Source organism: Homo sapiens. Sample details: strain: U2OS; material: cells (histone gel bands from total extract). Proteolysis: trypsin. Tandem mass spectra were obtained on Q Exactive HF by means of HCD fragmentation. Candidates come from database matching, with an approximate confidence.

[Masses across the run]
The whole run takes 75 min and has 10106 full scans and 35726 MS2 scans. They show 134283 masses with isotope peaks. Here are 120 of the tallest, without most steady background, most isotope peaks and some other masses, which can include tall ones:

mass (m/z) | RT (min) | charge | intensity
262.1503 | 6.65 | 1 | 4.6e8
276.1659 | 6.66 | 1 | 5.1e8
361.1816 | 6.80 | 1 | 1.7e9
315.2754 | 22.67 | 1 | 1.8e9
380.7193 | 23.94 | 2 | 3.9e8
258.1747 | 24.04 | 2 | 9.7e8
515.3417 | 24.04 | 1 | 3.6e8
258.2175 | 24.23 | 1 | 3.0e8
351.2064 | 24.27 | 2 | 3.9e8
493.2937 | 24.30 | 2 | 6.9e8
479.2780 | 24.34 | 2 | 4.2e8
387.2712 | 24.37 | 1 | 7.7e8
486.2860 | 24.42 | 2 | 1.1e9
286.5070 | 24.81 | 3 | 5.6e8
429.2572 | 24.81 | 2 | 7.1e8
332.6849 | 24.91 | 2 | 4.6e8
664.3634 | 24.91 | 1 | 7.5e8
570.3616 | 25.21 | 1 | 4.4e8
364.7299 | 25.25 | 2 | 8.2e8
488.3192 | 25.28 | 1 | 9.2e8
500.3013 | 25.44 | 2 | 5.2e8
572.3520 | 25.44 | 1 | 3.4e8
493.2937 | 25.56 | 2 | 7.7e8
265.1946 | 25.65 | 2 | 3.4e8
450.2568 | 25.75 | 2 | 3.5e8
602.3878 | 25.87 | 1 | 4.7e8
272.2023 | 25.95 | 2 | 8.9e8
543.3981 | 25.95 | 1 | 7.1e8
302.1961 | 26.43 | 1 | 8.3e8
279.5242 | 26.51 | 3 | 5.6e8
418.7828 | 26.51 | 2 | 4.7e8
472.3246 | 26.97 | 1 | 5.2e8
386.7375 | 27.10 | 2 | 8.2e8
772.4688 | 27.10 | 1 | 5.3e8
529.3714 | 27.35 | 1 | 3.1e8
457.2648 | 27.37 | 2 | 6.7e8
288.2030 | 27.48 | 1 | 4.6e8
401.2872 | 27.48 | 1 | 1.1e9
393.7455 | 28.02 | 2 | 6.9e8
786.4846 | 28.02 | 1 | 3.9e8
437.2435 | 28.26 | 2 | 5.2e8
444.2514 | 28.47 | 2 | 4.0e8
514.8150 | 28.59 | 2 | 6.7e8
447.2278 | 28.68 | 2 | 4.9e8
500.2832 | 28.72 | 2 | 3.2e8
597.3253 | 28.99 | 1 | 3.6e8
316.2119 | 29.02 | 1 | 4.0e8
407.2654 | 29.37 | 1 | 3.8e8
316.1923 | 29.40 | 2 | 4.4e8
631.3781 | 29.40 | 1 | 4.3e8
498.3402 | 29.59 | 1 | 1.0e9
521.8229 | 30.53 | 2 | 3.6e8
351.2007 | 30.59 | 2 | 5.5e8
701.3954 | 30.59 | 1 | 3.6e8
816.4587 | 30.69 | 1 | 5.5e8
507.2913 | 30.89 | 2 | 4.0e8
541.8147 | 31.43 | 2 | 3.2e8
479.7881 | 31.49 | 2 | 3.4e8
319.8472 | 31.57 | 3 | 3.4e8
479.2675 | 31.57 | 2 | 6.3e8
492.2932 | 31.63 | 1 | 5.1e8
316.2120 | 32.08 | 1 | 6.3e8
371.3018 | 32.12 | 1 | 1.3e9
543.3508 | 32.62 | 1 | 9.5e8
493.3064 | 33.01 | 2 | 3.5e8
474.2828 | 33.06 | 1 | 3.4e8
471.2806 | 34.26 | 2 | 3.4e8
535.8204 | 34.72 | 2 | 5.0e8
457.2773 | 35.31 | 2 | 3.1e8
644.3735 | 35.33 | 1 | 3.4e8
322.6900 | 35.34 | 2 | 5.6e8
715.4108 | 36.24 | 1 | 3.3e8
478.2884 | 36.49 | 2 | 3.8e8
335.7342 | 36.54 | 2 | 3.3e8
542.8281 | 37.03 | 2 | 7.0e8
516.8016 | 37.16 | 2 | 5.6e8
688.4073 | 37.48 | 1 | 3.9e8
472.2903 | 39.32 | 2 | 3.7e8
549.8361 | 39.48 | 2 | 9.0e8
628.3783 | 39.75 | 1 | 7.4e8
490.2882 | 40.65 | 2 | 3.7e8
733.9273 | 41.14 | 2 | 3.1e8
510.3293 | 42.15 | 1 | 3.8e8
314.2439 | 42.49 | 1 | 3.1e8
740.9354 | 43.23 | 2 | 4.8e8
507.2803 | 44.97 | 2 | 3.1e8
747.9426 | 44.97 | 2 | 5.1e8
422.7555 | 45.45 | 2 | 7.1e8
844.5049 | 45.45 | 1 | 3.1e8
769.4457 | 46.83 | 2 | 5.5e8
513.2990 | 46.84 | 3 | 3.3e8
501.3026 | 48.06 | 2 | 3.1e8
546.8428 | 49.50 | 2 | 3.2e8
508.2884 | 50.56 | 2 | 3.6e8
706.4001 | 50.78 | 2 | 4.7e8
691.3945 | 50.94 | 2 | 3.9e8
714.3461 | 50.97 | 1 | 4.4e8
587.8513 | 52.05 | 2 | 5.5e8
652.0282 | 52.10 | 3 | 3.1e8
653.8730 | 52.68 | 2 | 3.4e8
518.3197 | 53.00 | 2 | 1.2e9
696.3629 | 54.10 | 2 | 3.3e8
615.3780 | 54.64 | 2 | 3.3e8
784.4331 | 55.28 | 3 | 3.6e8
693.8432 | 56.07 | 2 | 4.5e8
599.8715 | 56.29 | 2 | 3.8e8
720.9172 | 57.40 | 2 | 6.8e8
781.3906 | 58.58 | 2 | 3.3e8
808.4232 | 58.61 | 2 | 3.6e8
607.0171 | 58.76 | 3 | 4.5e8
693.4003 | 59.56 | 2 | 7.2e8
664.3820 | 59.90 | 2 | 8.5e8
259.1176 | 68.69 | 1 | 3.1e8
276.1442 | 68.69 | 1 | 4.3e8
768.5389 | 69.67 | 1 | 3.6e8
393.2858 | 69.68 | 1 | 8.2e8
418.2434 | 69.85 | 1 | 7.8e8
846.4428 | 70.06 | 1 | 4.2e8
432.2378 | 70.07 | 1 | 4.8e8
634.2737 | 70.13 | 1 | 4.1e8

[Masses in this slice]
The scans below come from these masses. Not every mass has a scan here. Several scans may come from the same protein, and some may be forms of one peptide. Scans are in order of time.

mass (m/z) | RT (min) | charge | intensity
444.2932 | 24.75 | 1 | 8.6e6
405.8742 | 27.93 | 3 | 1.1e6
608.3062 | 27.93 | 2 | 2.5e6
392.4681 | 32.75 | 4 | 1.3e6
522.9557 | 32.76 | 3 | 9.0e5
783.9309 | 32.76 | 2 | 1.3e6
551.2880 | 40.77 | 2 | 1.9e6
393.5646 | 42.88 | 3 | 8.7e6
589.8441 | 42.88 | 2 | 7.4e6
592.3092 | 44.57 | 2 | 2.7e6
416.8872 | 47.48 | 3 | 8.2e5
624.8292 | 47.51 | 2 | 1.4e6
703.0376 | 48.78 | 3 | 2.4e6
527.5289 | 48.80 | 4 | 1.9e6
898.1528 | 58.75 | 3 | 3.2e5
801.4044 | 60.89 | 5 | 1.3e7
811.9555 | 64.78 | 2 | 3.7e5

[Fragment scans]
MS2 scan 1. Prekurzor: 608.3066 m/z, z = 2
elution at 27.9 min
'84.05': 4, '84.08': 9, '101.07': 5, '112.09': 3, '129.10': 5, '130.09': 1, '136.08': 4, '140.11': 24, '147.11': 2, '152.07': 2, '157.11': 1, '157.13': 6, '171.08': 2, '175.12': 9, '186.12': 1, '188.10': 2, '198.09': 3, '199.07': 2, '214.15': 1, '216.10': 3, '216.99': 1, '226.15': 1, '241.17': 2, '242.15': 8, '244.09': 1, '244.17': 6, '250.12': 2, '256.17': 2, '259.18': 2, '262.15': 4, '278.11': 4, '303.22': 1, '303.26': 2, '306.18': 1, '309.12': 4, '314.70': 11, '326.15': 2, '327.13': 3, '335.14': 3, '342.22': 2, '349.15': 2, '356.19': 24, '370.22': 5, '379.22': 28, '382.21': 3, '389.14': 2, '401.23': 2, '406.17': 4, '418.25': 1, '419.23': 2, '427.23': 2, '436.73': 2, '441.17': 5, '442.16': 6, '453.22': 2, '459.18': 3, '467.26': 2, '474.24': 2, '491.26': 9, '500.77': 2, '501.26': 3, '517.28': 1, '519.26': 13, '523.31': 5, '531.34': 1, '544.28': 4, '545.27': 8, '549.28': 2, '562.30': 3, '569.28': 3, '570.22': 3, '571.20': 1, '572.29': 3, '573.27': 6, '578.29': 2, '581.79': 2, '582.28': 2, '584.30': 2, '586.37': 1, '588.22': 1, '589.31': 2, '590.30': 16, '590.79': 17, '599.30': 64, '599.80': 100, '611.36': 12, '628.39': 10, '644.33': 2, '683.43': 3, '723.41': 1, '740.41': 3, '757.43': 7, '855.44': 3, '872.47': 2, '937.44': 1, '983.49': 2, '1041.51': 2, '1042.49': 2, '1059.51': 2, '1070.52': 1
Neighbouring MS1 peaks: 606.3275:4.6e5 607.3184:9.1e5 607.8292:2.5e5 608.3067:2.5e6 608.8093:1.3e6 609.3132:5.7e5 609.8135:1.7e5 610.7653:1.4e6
Match: QSQDEPLRSR [0.99]
Protein: TAR DNA-binding protein 43 (TARDBP, Q13148)
Assigned peaks:
84.05 E-H2O immonium
101.07 a1
112.09 R-NH3 immonium
157.11 y1-H2O
175.12 y1
188.10 a2
198.09 b2-H2O
199.07 b2-NH3
216.10 b2
244.09 internal QD
262.15 y2
306.18 y5-NH3^2
314.70 y5^2
326.15 b3-H2O
327.13 b3-NH3
370.22 y6-H2O^2
379.22 y6^2
401.23 y3-NH3
418.25 y3
436.73 y7^2
441.17 b4-H2O
442.16 b4-NH3
459.18 b4
500.77 y8^2
531.34 y4
544.28 y9^2
570.22 b5-H2O
571.20 b5-NH3
588.22 b5
599.30 precursor-H2O^2
599.80 precursor-NH3^2
611.36 y5-NH3
628.39 y5
740.41 y6-NH3
757.43 y6
855.44 y7-NH3
872.47 y7
937.44 b8-NH3
983.49 y8-NH3
1041.51 b9
1070.52 y9-NH3

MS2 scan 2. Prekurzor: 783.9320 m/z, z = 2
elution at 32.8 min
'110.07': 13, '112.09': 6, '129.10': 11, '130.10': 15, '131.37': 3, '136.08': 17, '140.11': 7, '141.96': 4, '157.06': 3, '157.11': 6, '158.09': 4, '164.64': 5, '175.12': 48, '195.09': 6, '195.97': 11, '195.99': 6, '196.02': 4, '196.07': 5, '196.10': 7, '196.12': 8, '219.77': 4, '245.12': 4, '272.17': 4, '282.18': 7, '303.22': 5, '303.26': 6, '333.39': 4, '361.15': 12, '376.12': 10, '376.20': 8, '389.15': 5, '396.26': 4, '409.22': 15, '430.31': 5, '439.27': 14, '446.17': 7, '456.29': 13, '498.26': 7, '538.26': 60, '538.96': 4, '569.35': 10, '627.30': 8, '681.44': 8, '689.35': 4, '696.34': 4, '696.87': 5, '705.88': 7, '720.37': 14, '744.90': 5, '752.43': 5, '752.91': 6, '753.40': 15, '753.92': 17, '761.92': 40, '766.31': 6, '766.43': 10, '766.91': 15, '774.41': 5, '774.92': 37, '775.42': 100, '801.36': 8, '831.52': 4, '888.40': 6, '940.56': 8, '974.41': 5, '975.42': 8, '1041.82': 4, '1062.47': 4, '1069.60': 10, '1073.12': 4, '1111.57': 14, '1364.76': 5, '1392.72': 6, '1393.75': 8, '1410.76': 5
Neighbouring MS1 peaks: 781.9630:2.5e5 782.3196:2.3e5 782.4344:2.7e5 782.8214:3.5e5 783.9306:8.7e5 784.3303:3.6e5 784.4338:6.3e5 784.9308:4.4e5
Match: HGFREGTTPKPK[Propionyl]R [0.85]
Protein: Large ribosomal subunit protein eL37 (RPL37, P61927)
Assigned peaks:
110.07 H immonium
112.09 R-NH3 immonium
157.11 y1-H2O
158.09 y1-NH3
175.12 y1
195.09 b2
439.27 y3-NH3
456.29 y3
498.26 b4
627.30 b5
681.44 y5
696.87 b12^2
774.92 precursor-H2O^2
775.42 precursor-NH3^2
940.56 y8
1069.60 y9
1111.57 b10
1364.76 a12
1392.72 b12

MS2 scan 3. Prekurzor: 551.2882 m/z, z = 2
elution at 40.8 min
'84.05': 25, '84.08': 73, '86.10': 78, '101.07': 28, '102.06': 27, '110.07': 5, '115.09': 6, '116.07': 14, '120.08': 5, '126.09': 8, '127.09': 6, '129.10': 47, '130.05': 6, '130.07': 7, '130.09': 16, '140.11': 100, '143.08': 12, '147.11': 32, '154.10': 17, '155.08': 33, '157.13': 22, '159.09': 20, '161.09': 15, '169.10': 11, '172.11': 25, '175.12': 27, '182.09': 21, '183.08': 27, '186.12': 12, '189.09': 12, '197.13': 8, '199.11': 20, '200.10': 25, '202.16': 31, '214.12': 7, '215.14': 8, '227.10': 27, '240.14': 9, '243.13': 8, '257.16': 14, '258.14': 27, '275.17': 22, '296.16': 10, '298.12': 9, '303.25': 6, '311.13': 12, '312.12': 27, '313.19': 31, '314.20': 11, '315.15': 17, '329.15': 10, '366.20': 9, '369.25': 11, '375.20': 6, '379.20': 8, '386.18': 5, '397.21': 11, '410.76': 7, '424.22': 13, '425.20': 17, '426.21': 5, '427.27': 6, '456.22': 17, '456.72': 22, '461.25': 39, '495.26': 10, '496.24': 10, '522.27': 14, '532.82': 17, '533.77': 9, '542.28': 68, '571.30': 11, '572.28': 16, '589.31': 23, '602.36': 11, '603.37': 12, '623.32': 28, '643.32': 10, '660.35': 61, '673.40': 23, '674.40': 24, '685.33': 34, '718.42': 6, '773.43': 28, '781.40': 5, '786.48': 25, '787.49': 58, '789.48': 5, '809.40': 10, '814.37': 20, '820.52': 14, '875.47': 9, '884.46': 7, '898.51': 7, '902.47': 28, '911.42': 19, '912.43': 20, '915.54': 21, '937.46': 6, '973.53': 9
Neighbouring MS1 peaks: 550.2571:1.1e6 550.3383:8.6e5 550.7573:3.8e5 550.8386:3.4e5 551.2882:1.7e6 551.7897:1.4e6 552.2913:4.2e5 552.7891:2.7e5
Match: QAELAQWQK [0.99]
Protein: Cytochrome c oxidase assembly factor 3 homolog, mitochondrial (COA3, Q9Y2R0)
Assigned peaks:
84.05 E-H2O immonium
84.08 K-NH3 immonium
86.10 L/I immonium
101.07 a1
102.06 E immonium
129.10 y1-H2O
130.09 y1-NH3
147.11 y1
159.09 W immonium
172.11 a2
182.09 b2-H2O
183.08 b2-NH3
200.10 b2
257.16 y2-H2O
258.14 y2-NH3
275.17 y2
311.13 b3-H2O
312.12 b3-NH3
313.19 internal LAQ
329.15 b3
386.18 internal AQW
424.22 b4-H2O
425.20 b4-NH3
461.25 y3
495.26 b5-H2O
496.24 b5-NH3
542.28 precursor-H2O^2
571.30 y4-H2O
572.28 y4-NH3
589.31 y4
623.32 b6-H2O
643.32 y5-NH3
660.35 y5
773.43 y6
809.40 b7-H2O
884.46 y7-H2O
902.47 y7
937.46 b8-H2O

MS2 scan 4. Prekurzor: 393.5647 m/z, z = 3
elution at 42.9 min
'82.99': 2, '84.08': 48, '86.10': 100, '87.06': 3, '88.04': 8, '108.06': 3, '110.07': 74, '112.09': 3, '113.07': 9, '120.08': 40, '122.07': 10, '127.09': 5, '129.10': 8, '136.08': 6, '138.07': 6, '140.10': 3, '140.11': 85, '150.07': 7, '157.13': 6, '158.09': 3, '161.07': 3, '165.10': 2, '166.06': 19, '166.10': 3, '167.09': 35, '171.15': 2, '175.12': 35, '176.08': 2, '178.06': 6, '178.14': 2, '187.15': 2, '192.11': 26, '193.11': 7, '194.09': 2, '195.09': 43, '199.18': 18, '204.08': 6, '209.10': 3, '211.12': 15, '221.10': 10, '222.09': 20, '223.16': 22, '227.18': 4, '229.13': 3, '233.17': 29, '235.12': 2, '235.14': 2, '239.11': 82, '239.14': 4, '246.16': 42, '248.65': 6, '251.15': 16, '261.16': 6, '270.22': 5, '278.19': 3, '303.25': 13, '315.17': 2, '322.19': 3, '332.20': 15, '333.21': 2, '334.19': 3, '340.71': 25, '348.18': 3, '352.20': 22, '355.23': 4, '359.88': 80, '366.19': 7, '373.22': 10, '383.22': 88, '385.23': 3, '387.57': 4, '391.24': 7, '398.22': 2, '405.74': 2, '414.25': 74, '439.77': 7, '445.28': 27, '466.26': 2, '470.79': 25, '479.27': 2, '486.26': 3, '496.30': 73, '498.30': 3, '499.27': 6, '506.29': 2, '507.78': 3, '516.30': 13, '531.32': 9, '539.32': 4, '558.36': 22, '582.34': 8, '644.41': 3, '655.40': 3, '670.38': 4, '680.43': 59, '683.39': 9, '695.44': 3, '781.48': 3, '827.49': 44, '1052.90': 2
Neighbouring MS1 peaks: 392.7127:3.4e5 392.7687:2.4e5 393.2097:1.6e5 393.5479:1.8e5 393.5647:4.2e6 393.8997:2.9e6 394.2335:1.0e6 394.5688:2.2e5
Match: THIFK[Propionyl]IHAR [0.90]
Protein: 26S proteasome regulatory subunit 7 (PSMC2, P35998)
Assigned peaks:
86.10 L/I immonium
110.07 H immonium
112.09 R-NH3 immonium
120.08 F immonium
158.09 y1-NH3
175.12 y1
192.11 y3^2
209.10 internal HA
211.12 a2
221.10 b2-H2O
223.16 internal HI-CO
229.13 y2-NH3
233.17 internal IF-CO
239.11 b2
246.16 y2
248.65 y4^2
251.15 internal HI
261.16 internal IF
322.19 internal IHA
332.20 y5-NH3^2
334.19 b3-H2O
340.71 y5^2
352.20 b3
359.88 y8^3
366.19 y3-NH3
383.22 y3
387.57 precursor-H2O^3
398.22 internal HIF
414.25 y6^2
445.28 internal IFK[Propionyl]
470.79 y7^2
479.27 y4-NH3
496.30 y4
499.27 b4
539.32 y8^2
558.36 internal IFK[Propionyl]I
582.34 internal HIFK[Propionyl]
680.43 y5
683.39 b5
827.49 y6

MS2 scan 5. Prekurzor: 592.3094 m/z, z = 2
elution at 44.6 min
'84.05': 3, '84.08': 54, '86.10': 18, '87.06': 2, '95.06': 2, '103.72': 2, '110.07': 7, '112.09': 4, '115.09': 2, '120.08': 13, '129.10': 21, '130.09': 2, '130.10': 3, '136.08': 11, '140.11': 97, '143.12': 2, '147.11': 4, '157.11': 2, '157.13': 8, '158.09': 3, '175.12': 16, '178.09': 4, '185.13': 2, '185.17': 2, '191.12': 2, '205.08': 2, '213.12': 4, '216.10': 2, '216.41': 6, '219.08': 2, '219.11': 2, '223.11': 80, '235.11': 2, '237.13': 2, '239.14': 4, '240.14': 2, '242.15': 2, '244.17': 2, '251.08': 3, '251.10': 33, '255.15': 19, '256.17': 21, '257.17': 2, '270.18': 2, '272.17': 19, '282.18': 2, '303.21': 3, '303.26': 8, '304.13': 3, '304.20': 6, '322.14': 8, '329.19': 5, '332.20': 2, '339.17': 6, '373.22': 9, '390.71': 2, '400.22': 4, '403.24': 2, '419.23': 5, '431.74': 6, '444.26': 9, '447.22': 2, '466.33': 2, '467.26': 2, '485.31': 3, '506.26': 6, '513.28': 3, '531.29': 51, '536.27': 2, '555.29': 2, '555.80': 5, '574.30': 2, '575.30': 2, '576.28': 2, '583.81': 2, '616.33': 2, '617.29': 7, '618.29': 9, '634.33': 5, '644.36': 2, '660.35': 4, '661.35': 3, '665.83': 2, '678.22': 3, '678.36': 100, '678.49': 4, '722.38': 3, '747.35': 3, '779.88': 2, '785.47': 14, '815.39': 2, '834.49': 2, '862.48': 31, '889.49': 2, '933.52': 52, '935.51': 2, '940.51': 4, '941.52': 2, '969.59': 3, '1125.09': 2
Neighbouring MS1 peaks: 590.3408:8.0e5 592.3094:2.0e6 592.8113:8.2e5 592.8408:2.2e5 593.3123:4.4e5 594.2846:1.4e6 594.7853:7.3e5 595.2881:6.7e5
Match: SYAK[Propionyl]FSATPR [0.90]
Protein: 26S proteasome regulatory subunit 7 (PSMC2, P35998)
Assigned peaks:
112.09 R-NH3 immonium
120.08 F immonium
136.08 Y immonium
157.11 y1-H2O
158.09 y1-NH3
175.12 y1
223.11 a2
235.11 internal YA
251.10 b2
255.15 y2-NH3
256.17 internal AK[Propionyl]
272.17 y2
304.13 b3-H2O
322.14 b3
373.22 y3
403.24 internal AK[Propionyl]F
419.23 internal YAK[Propionyl]
431.74 y7^2
444.26 y4
467.26 y8^2
506.26 b4
513.28 y5-H2O
531.29 y5
660.35 y6-H2O
678.36 y6
862.48 y7
933.52 y8

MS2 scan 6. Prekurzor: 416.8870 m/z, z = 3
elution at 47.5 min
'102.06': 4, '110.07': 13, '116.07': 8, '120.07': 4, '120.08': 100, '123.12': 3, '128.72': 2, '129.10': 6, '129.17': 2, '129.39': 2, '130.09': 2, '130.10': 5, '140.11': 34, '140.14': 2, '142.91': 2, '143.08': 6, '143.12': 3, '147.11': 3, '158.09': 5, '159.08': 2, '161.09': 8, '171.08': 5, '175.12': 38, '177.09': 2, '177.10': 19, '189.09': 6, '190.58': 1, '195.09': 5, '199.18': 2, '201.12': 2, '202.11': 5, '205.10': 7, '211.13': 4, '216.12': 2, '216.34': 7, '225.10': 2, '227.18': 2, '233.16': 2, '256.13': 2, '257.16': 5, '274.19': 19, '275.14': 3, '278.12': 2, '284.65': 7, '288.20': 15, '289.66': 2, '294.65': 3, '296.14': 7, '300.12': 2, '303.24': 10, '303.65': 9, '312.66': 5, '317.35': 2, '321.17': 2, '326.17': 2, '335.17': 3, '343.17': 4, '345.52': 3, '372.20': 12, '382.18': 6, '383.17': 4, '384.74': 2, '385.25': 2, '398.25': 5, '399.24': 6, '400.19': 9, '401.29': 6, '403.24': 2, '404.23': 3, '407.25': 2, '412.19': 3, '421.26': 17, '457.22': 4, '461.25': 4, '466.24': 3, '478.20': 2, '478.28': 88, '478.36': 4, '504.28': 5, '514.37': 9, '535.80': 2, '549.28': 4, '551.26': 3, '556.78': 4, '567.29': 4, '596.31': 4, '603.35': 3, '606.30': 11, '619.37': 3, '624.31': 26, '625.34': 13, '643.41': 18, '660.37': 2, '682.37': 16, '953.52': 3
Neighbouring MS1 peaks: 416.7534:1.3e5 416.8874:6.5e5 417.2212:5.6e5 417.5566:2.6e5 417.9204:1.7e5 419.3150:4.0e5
Match: TGHSK[Propionyl]GFGFVR [0.90]
Protein: TAR DNA-binding protein 43 (TARDBP, Q13148)
Assigned peaks:
110.07 H immonium
120.08 F immonium
158.09 y1-NH3
159.08 b2
175.12 y1
177.10 internal GF-CO
195.09 internal GH
205.10 internal GF
211.13 y3^2
225.10 internal HS
257.16 y2-NH3
274.19 y2
275.14 b5-H2O^2
278.12 b3-H2O
296.14 b3
303.65 b6-H2O^2
312.66 b6^2
383.17 b4
403.24 y3-H2O
404.23 y3-NH3
421.26 y3
461.25 y4-NH3
466.24 internal GHSK[Propionyl]
478.28 y4
549.28 b5-H2O
567.29 b5
596.31 a6
606.30 b6-H2O
624.31 b6
625.34 y5
682.37 y6
953.52 y8

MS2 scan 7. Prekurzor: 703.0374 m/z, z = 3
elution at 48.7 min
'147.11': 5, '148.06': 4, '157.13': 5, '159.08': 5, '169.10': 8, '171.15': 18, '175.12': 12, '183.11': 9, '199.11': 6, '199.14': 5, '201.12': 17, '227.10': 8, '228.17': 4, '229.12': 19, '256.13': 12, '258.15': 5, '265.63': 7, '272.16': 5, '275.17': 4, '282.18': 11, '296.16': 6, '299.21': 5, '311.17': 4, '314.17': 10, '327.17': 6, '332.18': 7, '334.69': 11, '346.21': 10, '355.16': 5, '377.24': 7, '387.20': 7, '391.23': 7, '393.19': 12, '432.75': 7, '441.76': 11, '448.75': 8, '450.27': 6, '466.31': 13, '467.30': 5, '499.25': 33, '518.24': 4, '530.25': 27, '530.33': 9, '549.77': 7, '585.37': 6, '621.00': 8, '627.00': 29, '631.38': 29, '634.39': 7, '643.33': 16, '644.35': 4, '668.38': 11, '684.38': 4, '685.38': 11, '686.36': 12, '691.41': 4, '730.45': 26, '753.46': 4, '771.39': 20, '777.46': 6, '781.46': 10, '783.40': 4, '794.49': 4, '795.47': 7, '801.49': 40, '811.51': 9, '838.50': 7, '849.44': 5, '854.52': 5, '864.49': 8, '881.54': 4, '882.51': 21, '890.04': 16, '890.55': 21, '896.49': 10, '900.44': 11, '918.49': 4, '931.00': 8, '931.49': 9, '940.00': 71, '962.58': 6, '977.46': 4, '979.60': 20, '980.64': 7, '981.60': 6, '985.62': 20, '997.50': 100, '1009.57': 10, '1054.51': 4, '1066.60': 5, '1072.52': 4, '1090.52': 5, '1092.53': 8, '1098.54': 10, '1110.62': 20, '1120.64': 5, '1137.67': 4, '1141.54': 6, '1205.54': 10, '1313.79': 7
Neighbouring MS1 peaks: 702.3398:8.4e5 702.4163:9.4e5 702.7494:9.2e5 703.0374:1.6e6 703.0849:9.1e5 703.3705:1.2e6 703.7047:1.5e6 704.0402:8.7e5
Match: IDPTREK[Propionyl]LTPEQLHSMR [0.90]
Protein: Cytochrome c oxidase assembly factor 3 homolog, mitochondrial (COA3, Q9Y2R0)
Assigned peaks:
175.12 y1
201.12 a2
229.12 b2
265.63 y4^2
355.16 internal PEQ
387.20 internal TRE
393.19 y3
448.75 b7^2
499.25 y8^2
530.25 y4
549.77 y9^2
627.00 y15^3
643.33 y5
668.38 internal PTREK[Propionyl]
771.39 y6
781.46 internal PTREK[Propionyl]L
849.44 b14-NH3^2
896.49 b7
900.44 y7
931.00 y15-H2O^2
931.49 y15-NH3^2
940.00 y15^2
997.50 y8
1009.57 b8
1098.54 y9
1110.62 b9

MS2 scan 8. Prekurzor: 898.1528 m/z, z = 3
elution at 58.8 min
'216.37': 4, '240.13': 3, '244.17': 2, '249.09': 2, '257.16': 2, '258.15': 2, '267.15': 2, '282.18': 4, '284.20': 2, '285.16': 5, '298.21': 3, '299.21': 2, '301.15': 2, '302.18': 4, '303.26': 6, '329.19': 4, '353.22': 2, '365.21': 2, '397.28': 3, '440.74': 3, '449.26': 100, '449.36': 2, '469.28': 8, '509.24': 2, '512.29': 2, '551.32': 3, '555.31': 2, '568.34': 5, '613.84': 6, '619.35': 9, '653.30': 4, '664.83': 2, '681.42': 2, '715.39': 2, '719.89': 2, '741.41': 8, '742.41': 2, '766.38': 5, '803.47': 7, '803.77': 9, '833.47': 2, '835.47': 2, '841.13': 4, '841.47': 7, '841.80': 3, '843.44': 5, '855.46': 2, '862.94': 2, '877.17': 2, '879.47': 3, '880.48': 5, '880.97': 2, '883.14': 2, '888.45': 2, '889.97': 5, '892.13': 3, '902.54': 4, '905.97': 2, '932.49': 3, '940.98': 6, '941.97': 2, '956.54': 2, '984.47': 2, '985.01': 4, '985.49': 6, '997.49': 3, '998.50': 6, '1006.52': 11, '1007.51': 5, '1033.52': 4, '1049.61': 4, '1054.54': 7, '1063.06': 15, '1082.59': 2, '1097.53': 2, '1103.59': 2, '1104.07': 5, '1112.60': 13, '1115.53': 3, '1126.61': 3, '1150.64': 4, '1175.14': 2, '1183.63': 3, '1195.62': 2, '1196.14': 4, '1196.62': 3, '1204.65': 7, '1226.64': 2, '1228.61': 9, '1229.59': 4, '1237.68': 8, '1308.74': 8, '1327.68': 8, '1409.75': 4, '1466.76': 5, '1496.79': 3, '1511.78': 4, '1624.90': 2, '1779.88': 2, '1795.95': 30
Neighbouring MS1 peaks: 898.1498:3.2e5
Match: GNIK[Propionyl]VLMATNRPDTLDPALMRPGR [0.40]
Protein: 26S proteasome regulatory subunit 7 (PSMC2, P35998), if the peptide is right
Assigned peaks:
257.16 a3
267.15 b3-H2O
284.20 internal K[Propionyl]V
285.16 b3
298.21 internal IK[Propionyl]
329.19 y3
365.21 y6^2
397.28 internal IK[Propionyl]V
440.74 y8-NH3^2
449.26 y8^2
469.28 b4
551.32 b5-NH3
568.34 b5
613.84 y11^2
681.42 b6
719.89 y13^2
841.13 y22^3
880.48 y8-NH3
889.97 b16-NH3^2
932.49 y17-NH3^2
940.98 y17^2
997.49 y18-H2O^2
1006.52 y18^2
1054.54 y19-NH3^2
1063.06 y19^2
1103.59 y20-H2O^2
1104.07 y20-NH3^2
1112.60 y20^2
1196.14 y21-NH3^2
1204.65 y21^2
1226.64 y11
1237.68 b11-NH3
1466.76 b13
1795.95 b16

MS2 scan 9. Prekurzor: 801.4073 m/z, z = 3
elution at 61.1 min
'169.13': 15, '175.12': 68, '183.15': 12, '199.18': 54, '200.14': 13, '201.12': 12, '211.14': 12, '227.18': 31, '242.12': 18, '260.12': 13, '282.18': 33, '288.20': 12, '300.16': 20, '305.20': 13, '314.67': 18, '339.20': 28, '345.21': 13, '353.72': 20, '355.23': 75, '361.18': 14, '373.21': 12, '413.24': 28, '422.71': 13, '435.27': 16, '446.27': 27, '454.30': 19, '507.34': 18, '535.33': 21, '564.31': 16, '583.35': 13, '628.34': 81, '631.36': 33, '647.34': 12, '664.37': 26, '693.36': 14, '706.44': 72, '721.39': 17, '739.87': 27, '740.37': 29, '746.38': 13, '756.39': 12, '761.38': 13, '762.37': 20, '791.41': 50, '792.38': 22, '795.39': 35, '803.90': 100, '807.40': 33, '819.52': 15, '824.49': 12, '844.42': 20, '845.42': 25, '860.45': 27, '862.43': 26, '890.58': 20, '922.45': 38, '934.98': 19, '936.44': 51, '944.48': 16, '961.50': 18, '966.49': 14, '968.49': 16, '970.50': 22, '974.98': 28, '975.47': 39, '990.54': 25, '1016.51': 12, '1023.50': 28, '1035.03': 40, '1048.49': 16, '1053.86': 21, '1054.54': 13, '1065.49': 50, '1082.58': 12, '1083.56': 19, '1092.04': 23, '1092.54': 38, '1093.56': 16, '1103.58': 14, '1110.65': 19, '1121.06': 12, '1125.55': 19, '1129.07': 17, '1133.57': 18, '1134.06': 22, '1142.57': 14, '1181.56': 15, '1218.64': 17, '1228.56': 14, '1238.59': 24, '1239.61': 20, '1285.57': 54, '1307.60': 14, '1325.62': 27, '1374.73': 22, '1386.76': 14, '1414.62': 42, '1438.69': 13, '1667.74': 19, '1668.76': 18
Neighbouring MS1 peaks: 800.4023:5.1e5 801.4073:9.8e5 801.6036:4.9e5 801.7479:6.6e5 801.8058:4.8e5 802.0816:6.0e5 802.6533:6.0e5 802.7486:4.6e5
Match: no reliable match

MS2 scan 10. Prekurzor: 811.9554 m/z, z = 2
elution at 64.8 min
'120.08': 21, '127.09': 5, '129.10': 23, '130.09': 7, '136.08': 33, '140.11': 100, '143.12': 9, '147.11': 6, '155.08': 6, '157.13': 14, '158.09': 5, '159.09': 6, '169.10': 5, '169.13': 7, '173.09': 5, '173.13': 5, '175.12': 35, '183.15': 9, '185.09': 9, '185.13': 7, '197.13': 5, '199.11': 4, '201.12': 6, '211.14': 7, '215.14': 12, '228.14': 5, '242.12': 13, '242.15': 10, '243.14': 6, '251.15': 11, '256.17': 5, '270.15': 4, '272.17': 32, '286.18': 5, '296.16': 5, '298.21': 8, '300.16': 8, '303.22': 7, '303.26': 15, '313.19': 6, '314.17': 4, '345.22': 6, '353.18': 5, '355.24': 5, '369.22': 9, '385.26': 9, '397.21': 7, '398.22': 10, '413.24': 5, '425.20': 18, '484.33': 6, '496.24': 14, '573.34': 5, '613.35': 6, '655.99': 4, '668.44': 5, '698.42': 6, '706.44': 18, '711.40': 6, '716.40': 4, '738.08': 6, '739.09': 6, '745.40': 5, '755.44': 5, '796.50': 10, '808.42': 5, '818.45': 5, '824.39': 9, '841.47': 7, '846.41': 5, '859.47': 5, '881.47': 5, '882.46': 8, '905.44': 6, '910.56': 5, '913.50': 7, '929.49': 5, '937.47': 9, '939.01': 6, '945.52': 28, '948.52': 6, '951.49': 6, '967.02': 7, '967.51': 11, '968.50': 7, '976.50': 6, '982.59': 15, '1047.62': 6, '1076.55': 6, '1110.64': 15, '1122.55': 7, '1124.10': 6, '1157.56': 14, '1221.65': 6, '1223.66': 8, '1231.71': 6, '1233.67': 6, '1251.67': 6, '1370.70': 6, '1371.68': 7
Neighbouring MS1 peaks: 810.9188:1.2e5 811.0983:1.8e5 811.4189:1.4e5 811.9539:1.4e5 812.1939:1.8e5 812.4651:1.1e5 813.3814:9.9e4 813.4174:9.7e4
Compared with scan 3, this peptide measures about 521.33 Da heavier. Moved by the same mass: that scan's y1 to 668.44 (y5 here), y2 to 796.50 (y6 here), y3 to 982.59 (y7 here), y4 to 1110.64 (y8 here).
Match: QAELAQWQK[Propionyl]VLPR [0.85]; or QALEAQWQK[Propionyl]VLPR [0.05]
Two adjacent residues could be the other way round.
Protein: Cytochrome c oxidase assembly factor 3 homolog, mitochondrial (COA3, Q9Y2R0)
Assigned peaks for the first candidate:
158.09 y1-NH3
159.09 W immonium
175.12 y1
272.17 y2
385.26 y3
425.20 b4-NH3
484.33 y4
496.24 b5-NH3
668.44 y5
796.50 y6
982.59 y7
1110.64 y8
1122.55 b9-NH3

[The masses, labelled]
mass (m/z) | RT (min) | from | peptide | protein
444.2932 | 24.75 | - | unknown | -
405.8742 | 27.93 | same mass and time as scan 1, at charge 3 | QSQDEPLRSR | TARDBP
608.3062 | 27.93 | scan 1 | QSQDEPLRSR | TARDBP
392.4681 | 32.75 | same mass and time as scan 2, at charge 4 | HGFREGTTPKPK[Propionyl]R | RPL37
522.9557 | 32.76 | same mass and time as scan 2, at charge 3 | HGFREGTTPKPK[Propionyl]R | RPL37
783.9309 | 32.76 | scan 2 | HGFREGTTPKPK[Propionyl]R | RPL37
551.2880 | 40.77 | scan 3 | QAELAQWQK | COA3
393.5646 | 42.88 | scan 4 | THIFK[Propionyl]IHAR | PSMC2
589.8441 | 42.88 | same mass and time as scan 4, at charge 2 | THIFK[Propionyl]IHAR | PSMC2
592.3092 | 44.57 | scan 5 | SYAK[Propionyl]FSATPR | PSMC2
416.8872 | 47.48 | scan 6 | TGHSK[Propionyl]GFGFVR | TARDBP
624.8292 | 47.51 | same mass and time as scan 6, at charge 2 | TGHSK[Propionyl]GFGFVR | TARDBP
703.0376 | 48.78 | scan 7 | IDPTREK[Propionyl]LTPEQLHSMR | COA3
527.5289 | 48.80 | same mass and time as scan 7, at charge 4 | IDPTREK[Propionyl]LTPEQLHSMR | COA3
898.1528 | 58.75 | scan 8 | GNIK[Propionyl]VLMATNRPDTLDPALMRPGR (only a guess) | PSMC2, if the peptide is right
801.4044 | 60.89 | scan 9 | unknown | -
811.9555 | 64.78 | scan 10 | QAELAQWQK[Propionyl]VLPR | COA3

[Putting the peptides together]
- Scans 1 and 6: 2 peptides of TAR DNA-binding protein 43 (TARDBP, Q13148). These scans cover residues 141-151 and 182-191 of its 414 residues.
- Scans 3, 7 and 10: 3 peptides of Cytochrome c oxidase assembly factor 3 homolog, mitochondrial (COA3, Q9Y2R0). These scans cover residues 23-52 of its 106 residues.
- Scans 4 and 5: 2 peptides of 26S proteasome regulatory subunit 7 (PSMC2, P35998). These scans cover residues 352-360 and 419-428 of its 433 residues. Scan 8 may belong here too.